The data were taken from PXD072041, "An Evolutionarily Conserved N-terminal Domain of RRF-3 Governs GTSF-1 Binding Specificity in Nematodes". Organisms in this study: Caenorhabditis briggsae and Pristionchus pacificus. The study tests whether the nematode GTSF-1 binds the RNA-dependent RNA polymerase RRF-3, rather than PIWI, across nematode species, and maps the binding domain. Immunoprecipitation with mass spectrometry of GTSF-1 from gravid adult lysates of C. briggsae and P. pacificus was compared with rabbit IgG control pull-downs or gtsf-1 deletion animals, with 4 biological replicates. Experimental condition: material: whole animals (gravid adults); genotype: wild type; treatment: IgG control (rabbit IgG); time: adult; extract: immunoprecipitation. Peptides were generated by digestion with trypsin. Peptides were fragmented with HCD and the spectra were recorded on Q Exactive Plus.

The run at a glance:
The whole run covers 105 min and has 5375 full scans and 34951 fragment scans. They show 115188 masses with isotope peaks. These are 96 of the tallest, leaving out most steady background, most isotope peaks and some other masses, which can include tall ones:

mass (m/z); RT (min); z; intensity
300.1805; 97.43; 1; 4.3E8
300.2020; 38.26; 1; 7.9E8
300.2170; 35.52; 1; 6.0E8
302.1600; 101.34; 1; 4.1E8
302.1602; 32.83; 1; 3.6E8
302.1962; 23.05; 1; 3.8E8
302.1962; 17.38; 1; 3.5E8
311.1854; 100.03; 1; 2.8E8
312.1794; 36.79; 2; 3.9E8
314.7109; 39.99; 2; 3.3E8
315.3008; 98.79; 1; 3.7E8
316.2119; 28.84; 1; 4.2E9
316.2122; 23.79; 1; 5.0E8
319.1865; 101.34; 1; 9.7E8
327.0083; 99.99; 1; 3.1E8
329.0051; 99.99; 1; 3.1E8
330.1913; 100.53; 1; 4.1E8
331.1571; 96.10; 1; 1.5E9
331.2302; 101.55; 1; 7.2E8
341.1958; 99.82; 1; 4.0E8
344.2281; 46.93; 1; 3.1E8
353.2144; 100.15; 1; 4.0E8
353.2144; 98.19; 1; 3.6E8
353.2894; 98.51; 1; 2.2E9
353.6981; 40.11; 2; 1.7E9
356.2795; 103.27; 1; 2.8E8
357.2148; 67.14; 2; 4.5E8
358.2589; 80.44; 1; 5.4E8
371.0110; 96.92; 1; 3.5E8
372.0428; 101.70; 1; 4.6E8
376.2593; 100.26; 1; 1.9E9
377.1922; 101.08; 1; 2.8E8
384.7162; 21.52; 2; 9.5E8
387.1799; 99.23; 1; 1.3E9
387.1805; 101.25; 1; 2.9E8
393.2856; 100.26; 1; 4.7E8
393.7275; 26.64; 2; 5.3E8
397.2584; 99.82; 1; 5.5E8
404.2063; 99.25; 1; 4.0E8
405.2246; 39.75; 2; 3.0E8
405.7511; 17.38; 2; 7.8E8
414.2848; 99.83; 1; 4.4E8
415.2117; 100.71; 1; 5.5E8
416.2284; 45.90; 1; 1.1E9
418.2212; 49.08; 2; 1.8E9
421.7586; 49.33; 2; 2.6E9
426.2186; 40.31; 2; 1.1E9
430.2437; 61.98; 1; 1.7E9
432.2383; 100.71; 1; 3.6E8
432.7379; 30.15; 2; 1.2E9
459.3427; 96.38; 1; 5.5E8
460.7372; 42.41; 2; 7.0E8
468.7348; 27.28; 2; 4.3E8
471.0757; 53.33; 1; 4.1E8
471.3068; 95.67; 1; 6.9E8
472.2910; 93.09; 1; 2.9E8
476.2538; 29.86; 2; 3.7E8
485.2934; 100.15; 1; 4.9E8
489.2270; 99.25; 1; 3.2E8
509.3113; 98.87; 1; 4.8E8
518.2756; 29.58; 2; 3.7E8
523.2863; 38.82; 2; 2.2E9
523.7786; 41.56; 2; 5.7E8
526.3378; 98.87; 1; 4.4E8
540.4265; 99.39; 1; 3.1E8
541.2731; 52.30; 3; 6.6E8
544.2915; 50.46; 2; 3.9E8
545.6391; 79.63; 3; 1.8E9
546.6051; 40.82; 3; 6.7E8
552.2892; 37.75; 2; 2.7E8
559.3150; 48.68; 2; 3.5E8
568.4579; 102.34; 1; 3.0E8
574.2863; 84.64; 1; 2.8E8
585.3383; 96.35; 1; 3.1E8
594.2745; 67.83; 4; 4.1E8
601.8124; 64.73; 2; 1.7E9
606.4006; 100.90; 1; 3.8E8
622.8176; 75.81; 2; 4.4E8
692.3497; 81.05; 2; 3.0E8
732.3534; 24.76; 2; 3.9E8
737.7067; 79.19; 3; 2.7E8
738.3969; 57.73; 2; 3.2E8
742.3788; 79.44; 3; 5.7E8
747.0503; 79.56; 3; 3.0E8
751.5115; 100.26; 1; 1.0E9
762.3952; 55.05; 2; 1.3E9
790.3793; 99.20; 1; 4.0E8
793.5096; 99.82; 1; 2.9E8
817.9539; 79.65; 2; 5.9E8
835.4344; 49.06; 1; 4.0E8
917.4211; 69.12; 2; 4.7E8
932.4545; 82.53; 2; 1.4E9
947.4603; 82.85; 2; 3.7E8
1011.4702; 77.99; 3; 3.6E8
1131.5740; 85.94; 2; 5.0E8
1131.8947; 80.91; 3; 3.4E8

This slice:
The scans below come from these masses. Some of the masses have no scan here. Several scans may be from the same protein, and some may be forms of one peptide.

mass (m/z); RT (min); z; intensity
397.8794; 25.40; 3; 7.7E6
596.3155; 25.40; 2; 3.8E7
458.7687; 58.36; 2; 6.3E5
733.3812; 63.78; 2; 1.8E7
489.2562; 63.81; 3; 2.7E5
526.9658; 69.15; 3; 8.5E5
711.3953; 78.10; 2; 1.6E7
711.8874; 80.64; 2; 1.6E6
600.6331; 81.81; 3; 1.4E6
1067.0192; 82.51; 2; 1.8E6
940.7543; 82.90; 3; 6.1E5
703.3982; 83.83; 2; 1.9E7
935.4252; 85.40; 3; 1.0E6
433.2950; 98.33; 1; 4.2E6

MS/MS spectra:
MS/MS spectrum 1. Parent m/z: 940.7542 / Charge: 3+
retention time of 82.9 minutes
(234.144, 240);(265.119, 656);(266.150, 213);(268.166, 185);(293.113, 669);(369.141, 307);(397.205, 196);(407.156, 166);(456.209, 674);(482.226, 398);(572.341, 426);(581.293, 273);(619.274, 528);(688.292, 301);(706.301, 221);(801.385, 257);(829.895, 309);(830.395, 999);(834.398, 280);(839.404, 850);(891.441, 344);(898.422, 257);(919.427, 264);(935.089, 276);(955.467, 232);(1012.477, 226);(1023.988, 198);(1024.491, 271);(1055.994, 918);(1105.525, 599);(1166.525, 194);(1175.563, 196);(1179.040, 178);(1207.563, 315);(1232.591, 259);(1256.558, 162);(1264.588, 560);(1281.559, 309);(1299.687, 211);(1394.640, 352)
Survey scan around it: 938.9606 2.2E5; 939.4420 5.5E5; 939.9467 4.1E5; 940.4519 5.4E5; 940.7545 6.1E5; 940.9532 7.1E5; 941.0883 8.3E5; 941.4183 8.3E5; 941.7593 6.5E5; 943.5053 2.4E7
First choice: YENGM[+15.9949]VSDIEFDREDLPWSM[+15.9949]NIK
ID confidence: probable
Close rivals: n/a
Protein: Vit-6 (WBGene00278499, A0A2A6BXK3, Pristionchus pacificus)
Matched peaks: a2 = 265.12 | b2 = 293.11 | b3 = 407.16 | y7 = 891.44 | y14++ = 898.42 | p-CH4SO+++ = 919.43 | p-NH3+++ = 935.09 | y16++ = 1012.48 | y17-CH4SO++ = 1023.99 | y17-CH4SO++ isotope = 1024.49 | y17++ = 1055.99 | y18++ = 1105.53 | y20-CH4SO++ = 1175.56 | y19++ = 1179.04 | y20++ = 1207.56 | y21++ = 1264.59

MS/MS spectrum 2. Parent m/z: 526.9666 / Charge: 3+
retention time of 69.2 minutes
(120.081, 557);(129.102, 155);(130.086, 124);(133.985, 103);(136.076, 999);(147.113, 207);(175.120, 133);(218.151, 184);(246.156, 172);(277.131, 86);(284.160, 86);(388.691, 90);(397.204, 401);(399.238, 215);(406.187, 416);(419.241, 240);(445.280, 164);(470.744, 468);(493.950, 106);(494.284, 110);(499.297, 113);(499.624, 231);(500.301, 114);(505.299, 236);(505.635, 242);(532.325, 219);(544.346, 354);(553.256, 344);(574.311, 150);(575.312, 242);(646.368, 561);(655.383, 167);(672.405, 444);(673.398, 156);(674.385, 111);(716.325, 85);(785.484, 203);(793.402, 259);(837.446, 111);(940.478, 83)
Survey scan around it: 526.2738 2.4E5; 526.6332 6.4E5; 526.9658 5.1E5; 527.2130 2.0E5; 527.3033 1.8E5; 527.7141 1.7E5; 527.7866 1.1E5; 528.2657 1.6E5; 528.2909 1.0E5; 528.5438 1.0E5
First choice: RVYINM[+15.9949]LQVNLAK as its M+1 isotope
ID confidence: secure
Close rivals: n/a
Protein: Vit-6 (WBGene00278499, A0A2A6BXK3, Pristionchus pacificus)
Matched peaks: b2-NH3++ = 120.08 | y1-H2O = 129.10 | y1-NH3 = 130.09 | Imm-Y = 136.08 | y1 = 147.11 | y2 = 218.15 | b6-NH3++ = 388.69 | b6++ = 397.20 | b3 = 419.24 | y4 = 445.28 | p-CH4SO+++ = 505.30 | p-CH4SO+++ isotope = 505.64 | b4 = 532.33 | y5 = 544.35 | b5 = 646.37 | y6-NH3 = 655.38 | y6 = 672.41 | y7 = 785.48 | b6 = 793.40

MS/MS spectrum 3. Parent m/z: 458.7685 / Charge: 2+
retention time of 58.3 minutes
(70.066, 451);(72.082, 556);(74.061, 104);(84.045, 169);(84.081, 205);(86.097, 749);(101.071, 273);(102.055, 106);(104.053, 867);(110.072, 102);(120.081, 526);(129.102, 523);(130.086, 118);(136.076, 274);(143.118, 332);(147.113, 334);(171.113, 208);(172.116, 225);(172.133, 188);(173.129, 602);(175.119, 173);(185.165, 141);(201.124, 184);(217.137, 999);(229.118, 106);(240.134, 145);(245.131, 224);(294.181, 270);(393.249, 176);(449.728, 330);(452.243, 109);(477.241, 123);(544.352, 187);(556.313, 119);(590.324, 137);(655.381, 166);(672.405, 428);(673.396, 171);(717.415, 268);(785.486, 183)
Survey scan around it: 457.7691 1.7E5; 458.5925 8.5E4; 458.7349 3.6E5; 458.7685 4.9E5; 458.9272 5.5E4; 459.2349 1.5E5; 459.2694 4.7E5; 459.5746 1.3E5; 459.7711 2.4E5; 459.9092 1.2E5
First choice: MLQVNLAK
ID confidence: secure
Close rivals: n/a
Protein: Vit-6 (WBGene00278499, A0A2A6BXK3, Pristionchus pacificus)
Matched peaks: Imm-V = 72.08 | Imm-Q-NH3 = 84.05 | Imm-K-NH3 = 84.08 | Imm-L/I = 86.10 | Imm-Q = 101.07 | Imm-M = 104.05 | y1-H2O = 129.10 | y1-NH3 = 130.09 | y1 = 147.11 | y2-NH3 = 201.12 | a2 = 217.14 | b2 = 245.13 | y7++ = 393.25 | y5 = 544.35 | y6-NH3 = 655.38 | y6 = 672.41 | y7 = 785.49

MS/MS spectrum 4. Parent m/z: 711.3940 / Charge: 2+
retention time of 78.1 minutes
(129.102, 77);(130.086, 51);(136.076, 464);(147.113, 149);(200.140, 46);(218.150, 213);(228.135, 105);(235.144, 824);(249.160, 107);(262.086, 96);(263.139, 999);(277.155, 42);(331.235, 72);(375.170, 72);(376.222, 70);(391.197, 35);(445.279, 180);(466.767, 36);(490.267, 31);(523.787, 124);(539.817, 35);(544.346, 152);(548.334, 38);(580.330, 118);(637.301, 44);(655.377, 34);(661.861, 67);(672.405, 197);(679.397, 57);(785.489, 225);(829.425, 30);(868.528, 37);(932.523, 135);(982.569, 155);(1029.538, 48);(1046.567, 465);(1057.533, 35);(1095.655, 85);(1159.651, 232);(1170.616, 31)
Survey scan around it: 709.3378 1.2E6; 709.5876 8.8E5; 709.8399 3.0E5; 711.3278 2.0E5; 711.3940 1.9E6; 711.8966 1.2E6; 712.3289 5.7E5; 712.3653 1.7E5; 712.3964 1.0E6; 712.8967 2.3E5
Compared with scan 3, the neutral mass is about 505.25 Da heavier. Shared peaks include scan 3's y1, y5, y6 and y7.
First choice: VYINM[+15.9949]LQVNLAK
ID confidence: secure
Close rivals: n/a
Protein: Vit-6 (WBGene00278499, A0A2A6BXK3, Pristionchus pacificus)
Matched peaks: y1-H2O = 129.10 | y1-NH3 = 130.09 | Imm-Y = 136.08 | y1 = 147.11 | y2-H2O = 200.14 | y2 = 218.15 | int. IN = 228.14 | a2 = 235.14 | int. YI-CO = 249.16 | int. NM[+15.9949] = 262.09 | b2 = 263.14 | int. YI = 277.16 | y3 = 331.24 | int. INM[+15.9949] = 375.17 | b3 = 376.22 | int. YIN = 391.20 | y4 = 445.28 | y8++ = 466.77 | b4 = 490.27 | y9++ = 523.79 | y5 = 544.35 | y10-CH4SO++ = 548.33 | y10++ = 580.33 | b5 = 637.30 | y6-NH3 = 655.38 | y11++ = 661.86 | y6 = 672.41 | p-CH4SO++ = 679.40 | y7 = 785.49 | y8-CH4SO = 868.53 | y8 = 932.52 | y9-CH4SO = 982.57 | y9-NH3 = 1029.54 | y9 = 1046.57 | y10-CH4SO = 1095.66 | y10 = 1159.65

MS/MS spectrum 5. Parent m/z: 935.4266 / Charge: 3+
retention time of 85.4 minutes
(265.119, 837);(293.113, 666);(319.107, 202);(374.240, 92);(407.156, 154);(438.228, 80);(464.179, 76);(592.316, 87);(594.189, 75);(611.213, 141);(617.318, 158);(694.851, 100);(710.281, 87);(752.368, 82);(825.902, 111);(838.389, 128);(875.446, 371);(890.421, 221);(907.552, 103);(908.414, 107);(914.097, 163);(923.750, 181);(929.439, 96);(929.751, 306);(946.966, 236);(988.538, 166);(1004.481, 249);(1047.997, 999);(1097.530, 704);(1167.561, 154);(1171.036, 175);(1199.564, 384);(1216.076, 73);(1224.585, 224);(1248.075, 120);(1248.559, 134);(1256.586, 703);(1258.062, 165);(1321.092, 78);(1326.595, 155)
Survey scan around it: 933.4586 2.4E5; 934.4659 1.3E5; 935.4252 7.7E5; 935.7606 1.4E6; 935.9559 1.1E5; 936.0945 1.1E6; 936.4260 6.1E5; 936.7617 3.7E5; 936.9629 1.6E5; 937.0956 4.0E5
Against scan 1, this peptide measures about 15.98 Da lighter. The peaks in common include that scan's b2 and b3. Moved by the same mass, divided by the ion's charge: that scan's y7 to 875.45, y14++ to 890.42, y16++ to 1004.48, y17++ to 1048.00, y18++ to 1097.53.
First choice: YENGM[+15.9949]VSDIEFDREDLPWSMNIK
ID confidence: secure
Close rivals: n/a
Protein: Vit-6 (WBGene00278499, A0A2A6BXK3, Pristionchus pacificus)
Matched peaks: a2 = 265.12 | b2 = 293.11 | int. NGM[+15.9949] = 319.11 | y3 = 374.24 | b3 = 407.16 | y7++ = 438.23 | b4 = 464.18 | y5 = 592.32 | b5-NH3 = 594.19 | b5 = 611.21 | y11++ = 694.85 | b6 = 710.28 | y12++ = 752.37 | y13++ = 825.90 | y7 = 875.45 | y14++ = 890.42 | p-CH4SO+++ = 914.10 | p-NH3+++ = 929.75 | y15++ = 946.97 | y8 = 988.54 | y16++ = 1004.48 | y17++ = 1048.00 | y18++ = 1097.53 | y20-CH4SO++ = 1167.56 | y19++ = 1171.04 | y20++ = 1199.56 | y21-CH4SO++ = 1224.59 | y21-NH3++ = 1248.08 | y21++ = 1256.59 | y22++ = 1321.09

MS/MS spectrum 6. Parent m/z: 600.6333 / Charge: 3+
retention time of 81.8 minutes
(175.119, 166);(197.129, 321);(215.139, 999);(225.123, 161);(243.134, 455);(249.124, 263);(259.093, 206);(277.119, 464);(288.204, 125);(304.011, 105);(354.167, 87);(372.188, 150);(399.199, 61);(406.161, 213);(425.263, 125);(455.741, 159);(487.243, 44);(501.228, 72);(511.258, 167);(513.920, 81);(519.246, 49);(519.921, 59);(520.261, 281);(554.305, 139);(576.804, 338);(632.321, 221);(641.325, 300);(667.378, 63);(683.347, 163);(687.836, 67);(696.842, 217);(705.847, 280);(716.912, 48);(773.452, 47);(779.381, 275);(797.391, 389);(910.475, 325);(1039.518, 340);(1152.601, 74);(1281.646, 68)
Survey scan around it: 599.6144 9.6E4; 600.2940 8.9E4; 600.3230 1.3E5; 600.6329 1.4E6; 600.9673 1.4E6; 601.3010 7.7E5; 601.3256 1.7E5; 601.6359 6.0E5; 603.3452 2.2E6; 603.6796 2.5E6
First choice: ELFEEIELNEEHLR
ID confidence: secure
Close rivals: n/a
Protein: Vit-6 (WBGene00278499, A0A2A6BXK3, Pristionchus pacificus)
Matched peaks: y1 = 175.12 | a2 = 215.14 | b2-H2O = 225.12 | b2 = 243.13 | int. FE-CO = 249.12 | int. EE = 259.09 | int. FE = 277.12 | y2 = 288.20 | b3-H2O = 372.19 | y6++ = 399.20 | int. FEE = 406.16 | y3 = 425.26 | y7++ = 455.74 | y8-H2O++ = 511.26 | b4 = 519.25 | y12+++ = 519.92 | y8++ = 520.26 | y4 = 554.31 | y9++ = 576.80 | y10-H2O++ = 632.32 | y10++ = 641.33 | y5 = 683.35 | y11-H2O++ = 696.84 | y11++ = 705.85 | y12++ = 779.38 | y6 = 797.39 | y7 = 910.48 | y8 = 1039.52 | y9 = 1152.60 | y10 = 1281.65

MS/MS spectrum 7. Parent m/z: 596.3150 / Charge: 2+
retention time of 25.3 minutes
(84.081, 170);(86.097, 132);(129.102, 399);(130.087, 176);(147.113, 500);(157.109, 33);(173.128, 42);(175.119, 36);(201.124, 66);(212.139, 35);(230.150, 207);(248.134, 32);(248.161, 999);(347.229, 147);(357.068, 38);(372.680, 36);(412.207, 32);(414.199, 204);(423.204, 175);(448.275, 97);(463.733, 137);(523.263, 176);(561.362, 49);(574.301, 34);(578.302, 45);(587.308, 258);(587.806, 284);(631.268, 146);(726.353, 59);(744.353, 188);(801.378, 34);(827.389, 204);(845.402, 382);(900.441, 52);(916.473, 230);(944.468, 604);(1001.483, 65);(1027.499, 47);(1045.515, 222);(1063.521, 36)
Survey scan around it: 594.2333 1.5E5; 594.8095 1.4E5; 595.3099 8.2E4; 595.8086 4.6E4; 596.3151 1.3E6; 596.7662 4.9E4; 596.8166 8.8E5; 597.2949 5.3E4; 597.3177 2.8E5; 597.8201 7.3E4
First choice: REESEITVTK
ID confidence: secure
Close rivals: n/a
Protein: Vit-6 (WBGene00278499, A0A2A6BXK3, Pristionchus pacificus)
Matched peaks: Imm-K-NH3 = 84.08 | Imm-L/I = 86.10 | y1-H2O = 129.10 | y1-NH3 = 130.09 | y1 = 147.11 | int. TV-CO = 173.13 | int. TV = 201.12 | y2-H2O = 230.15 | y2 = 248.16 | y3 = 347.23 | b6++ = 372.68 | b7-H2O++ = 414.20 | b7++ = 423.20 | y4 = 448.28 | b8-H2O++ = 463.73 | b9++ = 523.26 | y5 = 561.36 | p-H2O++ = 587.31 | p-NH3++ = 587.81 | b5 = 631.27 | b6 = 744.35 | b7-H2O = 827.39 | b7 = 845.40 | a8 = 916.47 | b8 = 944.47 | b9-H2O = 1027.50 | b9 = 1045.52

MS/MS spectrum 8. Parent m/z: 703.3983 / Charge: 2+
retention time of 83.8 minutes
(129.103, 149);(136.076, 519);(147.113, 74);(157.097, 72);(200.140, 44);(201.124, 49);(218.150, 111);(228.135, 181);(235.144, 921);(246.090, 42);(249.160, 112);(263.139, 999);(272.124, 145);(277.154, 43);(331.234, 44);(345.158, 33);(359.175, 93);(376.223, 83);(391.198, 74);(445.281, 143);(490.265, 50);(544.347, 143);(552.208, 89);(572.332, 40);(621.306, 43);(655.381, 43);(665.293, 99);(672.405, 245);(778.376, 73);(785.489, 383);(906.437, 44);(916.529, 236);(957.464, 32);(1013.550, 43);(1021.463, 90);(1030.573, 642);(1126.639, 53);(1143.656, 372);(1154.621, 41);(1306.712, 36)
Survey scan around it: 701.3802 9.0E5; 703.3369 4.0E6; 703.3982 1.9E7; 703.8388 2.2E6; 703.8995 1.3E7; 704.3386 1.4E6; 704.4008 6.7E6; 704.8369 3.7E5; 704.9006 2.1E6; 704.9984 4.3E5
Relative to scan 4, this peptide measures about 15.99 Da lighter. Shared peaks include that scan's b4, y1, y2, y3, y4, y5, y6 and y7. Shifted by that mass, divided by the ion's charge: that scan's b5 to 621.31, y8 to 916.53, y9 to 1030.57, y10 to 1143.66, y10++ to 572.33.
First choice: VYINMLQVNLAK
ID confidence: secure
Close rivals: n/a
Protein: Vit-6 (WBGene00278499, A0A2A6BXK3, Pristionchus pacificus)
Matched peaks: y1-H2O = 129.10 | Imm-Y = 136.08 | y1 = 147.11 | y2-H2O = 200.14 | y2-NH3 = 201.12 | y2 = 218.15 | int. IN = 228.14 | a2 = 235.14 | int. NM = 246.09 | int. YI-CO = 249.16 | b2 = 263.14 | int. YI = 277.15 | y3 = 331.23 | int. INM = 359.18 | b3 = 376.22 | int. YIN = 391.20 | y4 = 445.28 | b4 = 490.27 | y5 = 544.35 | y10++ = 572.33 | b5 = 621.31 | y6-NH3 = 655.38 | y6 = 672.41 | y7 = 785.49 | y8 = 916.53 | y9-NH3 = 1013.55 | y9 = 1030.57 | y10-NH3 = 1126.64 | y10 = 1143.66 | y11 = 1306.71
Another precursor seems to contribute: GVDLDQLLDM[+15.9949]DR/2 at m/z 703.34, with b2 = 157.10 | b3 = 272.12 | y4 = 552.21 | y5 = 665.29 | y6 = 778.38 | y7 = 906.44 | y8 = 1021.46

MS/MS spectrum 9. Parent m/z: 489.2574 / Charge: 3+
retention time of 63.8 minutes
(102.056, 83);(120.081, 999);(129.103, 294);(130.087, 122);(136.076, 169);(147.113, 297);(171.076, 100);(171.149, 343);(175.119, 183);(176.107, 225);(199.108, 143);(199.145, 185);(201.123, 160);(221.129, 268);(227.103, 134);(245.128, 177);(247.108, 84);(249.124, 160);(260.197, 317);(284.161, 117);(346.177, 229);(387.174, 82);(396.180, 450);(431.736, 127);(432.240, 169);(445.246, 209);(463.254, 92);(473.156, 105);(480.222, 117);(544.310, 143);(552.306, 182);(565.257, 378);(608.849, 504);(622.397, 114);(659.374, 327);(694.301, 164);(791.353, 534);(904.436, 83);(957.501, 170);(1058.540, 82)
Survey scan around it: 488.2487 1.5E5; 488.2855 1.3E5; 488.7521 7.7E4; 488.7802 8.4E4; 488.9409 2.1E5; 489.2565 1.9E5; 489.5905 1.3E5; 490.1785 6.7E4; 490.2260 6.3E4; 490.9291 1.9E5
First choice: VVYTVLPESSSER
ID confidence: secure
Close rivals: n/a
Protein: Vit-6 (WBGene00278499, A0A2A6BXK3, Pristionchus pacificus)
Matched peaks: Imm-E = 102.06 | Imm-Y = 136.08 | a2 = 171.15 | y1 = 175.12 | b2 = 199.15 | y7-H2O++ = 387.17 | y7++ = 396.18 | b4-H2O = 445.25 | b4 = 463.25 | b5-H2O = 544.31 | y5 = 565.26 | y6 = 694.30 | y7 = 791.35 | y8 = 904.44

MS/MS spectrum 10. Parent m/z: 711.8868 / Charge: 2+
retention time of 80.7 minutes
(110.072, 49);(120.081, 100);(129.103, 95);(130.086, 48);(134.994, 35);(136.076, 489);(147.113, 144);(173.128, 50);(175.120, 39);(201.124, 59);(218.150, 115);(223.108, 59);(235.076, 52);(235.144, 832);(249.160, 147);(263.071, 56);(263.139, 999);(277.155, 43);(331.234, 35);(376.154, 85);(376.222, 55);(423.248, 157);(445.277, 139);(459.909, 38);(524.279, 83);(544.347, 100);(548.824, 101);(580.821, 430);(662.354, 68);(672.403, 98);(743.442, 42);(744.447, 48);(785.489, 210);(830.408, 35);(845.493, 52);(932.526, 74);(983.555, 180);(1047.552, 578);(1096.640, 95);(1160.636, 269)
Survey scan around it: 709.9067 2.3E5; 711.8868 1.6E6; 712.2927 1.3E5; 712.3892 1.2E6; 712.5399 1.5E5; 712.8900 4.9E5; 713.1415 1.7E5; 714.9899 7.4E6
Relative to scan 4, this peptide measures about 0.99 Da heavier. Shared peaks include scan 4's y1, y2, y3, y4, y5, y6, y7 and y8. Moved by the same mass, divided by the ion's charge: that scan's y9 to 1047.55, y9++ to 524.28, y10 to 1160.64, y10++ to 580.82, y11++ to 662.35.
First choice: VYIN[+0.9840]M[+15.9949]LQVNLAK
ID confidence: secure
Close rivals: n/a
Protein: Vit-6 (WBGene00278499, A0A2A6BXK3, Pristionchus pacificus)
Matched peaks: y1-H2O = 129.10 | y1-NH3 = 130.09 | Imm-Y = 136.08 | y1 = 147.11 | y2-NH3 = 201.12 | y2 = 218.15 | int. N[+0.9840]M[+15.9949]-CO = 235.08 | a2 = 235.14 | int. YI-CO = 249.16 | int. N[+0.9840]M[+15.9949] = 263.07 | b2 = 263.14 | int. YI = 277.16 | y3 = 331.23 | int. IN[+0.9840]M[+15.9949] = 376.15 | b3 = 376.22 | y4 = 445.28 | y9++ = 524.28 | y5 = 544.35 | y10-CH4SO++ = 548.82 | y10++ = 580.82 | y11++ = 662.35 | y6 = 672.40 | y7 = 785.49 | y8 = 932.53 | y9-CH4SO = 983.56 | y9 = 1047.55 | y10-CH4SO = 1096.64 | y10 = 1160.64

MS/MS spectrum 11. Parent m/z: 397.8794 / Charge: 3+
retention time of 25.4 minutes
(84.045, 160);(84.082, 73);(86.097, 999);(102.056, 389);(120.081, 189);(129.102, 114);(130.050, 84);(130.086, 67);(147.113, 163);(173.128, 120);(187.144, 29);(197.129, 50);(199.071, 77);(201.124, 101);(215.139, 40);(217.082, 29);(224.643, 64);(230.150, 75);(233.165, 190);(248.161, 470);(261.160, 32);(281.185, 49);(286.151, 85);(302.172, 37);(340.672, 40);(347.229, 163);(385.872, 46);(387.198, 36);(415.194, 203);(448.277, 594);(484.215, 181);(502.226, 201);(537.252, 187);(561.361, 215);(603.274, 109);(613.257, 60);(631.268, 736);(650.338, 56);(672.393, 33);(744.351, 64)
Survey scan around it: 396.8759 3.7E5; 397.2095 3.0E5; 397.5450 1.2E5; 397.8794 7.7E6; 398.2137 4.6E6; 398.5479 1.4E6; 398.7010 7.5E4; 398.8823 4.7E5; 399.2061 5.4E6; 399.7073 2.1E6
The same neutral mass as scan 7, at another charge and at about the same time. Recurring here: that scan's b5, b6, y1, y2, y3, y4 and y5.
First choice: REESEITVTK
ID confidence: secure
Close rivals: n/a
Protein: Vit-6 (WBGene00278499, A0A2A6BXK3, Pristionchus pacificus)
Matched peaks: Imm-E-H2O = 84.05 | Imm-K-NH3 = 84.08 | Imm-L/I = 86.10 | Imm-E = 102.06 | y1-H2O = 129.10 | y1-NH3 = 130.09 | y1 = 147.11 | int. TV-CO = 173.13 | int. IT-CO = 187.14 | int. IT-H2O = 197.13 | int. ES-H2O = 199.07 | int. TV = 201.12 | int. IT = 215.14 | int. ES = 217.08 | y4++ = 224.64 | y2-H2O = 230.15 | y2 = 248.16 | y5++ = 281.19 | b2 = 286.15 | int. TVT = 302.17 | y3 = 347.23 | a3 = 387.20 | b3 = 415.19 | y4 = 448.28 | b4-H2O = 484.22 | b4 = 502.23 | y5 = 561.36 | a5 = 603.27 | b5-H2O = 613.26 | b5 = 631.27 | y6-H2O = 672.39 | b6 = 744.35

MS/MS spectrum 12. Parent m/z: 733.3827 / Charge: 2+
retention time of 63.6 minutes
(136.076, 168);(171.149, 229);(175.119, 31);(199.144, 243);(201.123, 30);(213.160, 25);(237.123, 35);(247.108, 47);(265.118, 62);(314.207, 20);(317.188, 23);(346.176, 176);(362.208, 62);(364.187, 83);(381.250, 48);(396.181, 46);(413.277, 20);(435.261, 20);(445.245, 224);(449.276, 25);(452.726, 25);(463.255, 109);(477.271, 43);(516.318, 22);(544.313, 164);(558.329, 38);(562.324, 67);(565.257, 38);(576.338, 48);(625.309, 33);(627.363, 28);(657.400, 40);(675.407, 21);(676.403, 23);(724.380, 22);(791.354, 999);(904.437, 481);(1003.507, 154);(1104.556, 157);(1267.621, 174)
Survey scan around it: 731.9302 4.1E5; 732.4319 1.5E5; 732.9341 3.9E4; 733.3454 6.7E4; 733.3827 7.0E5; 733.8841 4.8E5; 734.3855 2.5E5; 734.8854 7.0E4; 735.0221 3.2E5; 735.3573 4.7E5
The same neutral mass as scan 9, at another charge and at about the same time. Shared peaks include that scan's b2, b4, y1, y5, y7, y7++ and y8.
First choice: VVYTVLPESSSER
ID confidence: secure
Close rivals: n/a
Protein: Vit-6 (WBGene00278499, A0A2A6BXK3, Pristionchus pacificus)
Matched peaks: Imm-Y = 136.08 | a2 = 171.15 | y1 = 175.12 | b2 = 199.14 | int. TV = 201.12 | int. VL = 213.16 | int. YT-CO = 237.12 | int. YT-H2O = 247.11 | int. YT = 265.12 | int. TVL = 314.21 | int. VYT-H2O = 346.18 | b3 = 362.21 | int. VYT = 364.19 | y7++ = 396.18 | a4 = 435.26 | b4-H2O = 445.25 | y8++ = 452.73 | b4 = 463.26 | int. YTVL = 477.27 | b5-H2O = 544.31 | b5 = 562.32 | y5 = 565.26 | y11-H2O++ = 625.31 | b6-H2O = 657.40 | b6 = 675.41 | p-H2O++ = 724.38 | y7 = 791.35 | y8 = 904.44 | y9 = 1003.51 | y10 = 1104.56 | y11 = 1267.62

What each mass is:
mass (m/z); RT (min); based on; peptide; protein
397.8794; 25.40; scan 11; REESEITVTK; Vit-6 (A0A2A6BXK3)
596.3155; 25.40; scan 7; REESEITVTK; Vit-6 (A0A2A6BXK3)
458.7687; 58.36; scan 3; MLQVNLAK; Vit-6 (A0A2A6BXK3)
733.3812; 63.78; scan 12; VVYTVLPESSSER; Vit-6 (A0A2A6BXK3)
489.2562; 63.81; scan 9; VVYTVLPESSSER; Vit-6 (A0A2A6BXK3)
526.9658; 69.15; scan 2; RVYINM[+15.9949]LQVNLAK as its M+1 isotope; Vit-6 (A0A2A6BXK3)
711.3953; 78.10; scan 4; VYINM[+15.9949]LQVNLAK; Vit-6 (A0A2A6BXK3)
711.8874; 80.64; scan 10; VYIN[+0.9840]M[+15.9949]LQVNLAK; Vit-6 (A0A2A6BXK3)
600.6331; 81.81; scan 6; ELFEEIELNEEHLR; Vit-6 (A0A2A6BXK3)
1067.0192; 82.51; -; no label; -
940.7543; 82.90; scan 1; YENGM[+15.9949]VSDIEFDREDLPWSM[+15.9949]NIK; Vit-6 (A0A2A6BXK3)
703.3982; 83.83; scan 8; VYINMLQVNLAK; Vit-6 (A0A2A6BXK3)
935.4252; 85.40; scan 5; YENGM[+15.9949]VSDIEFDREDLPWSMNIK; Vit-6 (A0A2A6BXK3)
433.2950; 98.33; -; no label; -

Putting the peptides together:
- Scans 1, 2, 3, 4, 5, 6, 7, 8, 9, 10, 11 and 12: 7 peptides of Vit-6 (WBGene00278499, A0A2A6BXK3, Pristionchus pacificus). These scans cover residues 117-130, 140-175 and 208-230 of its 1720 residues.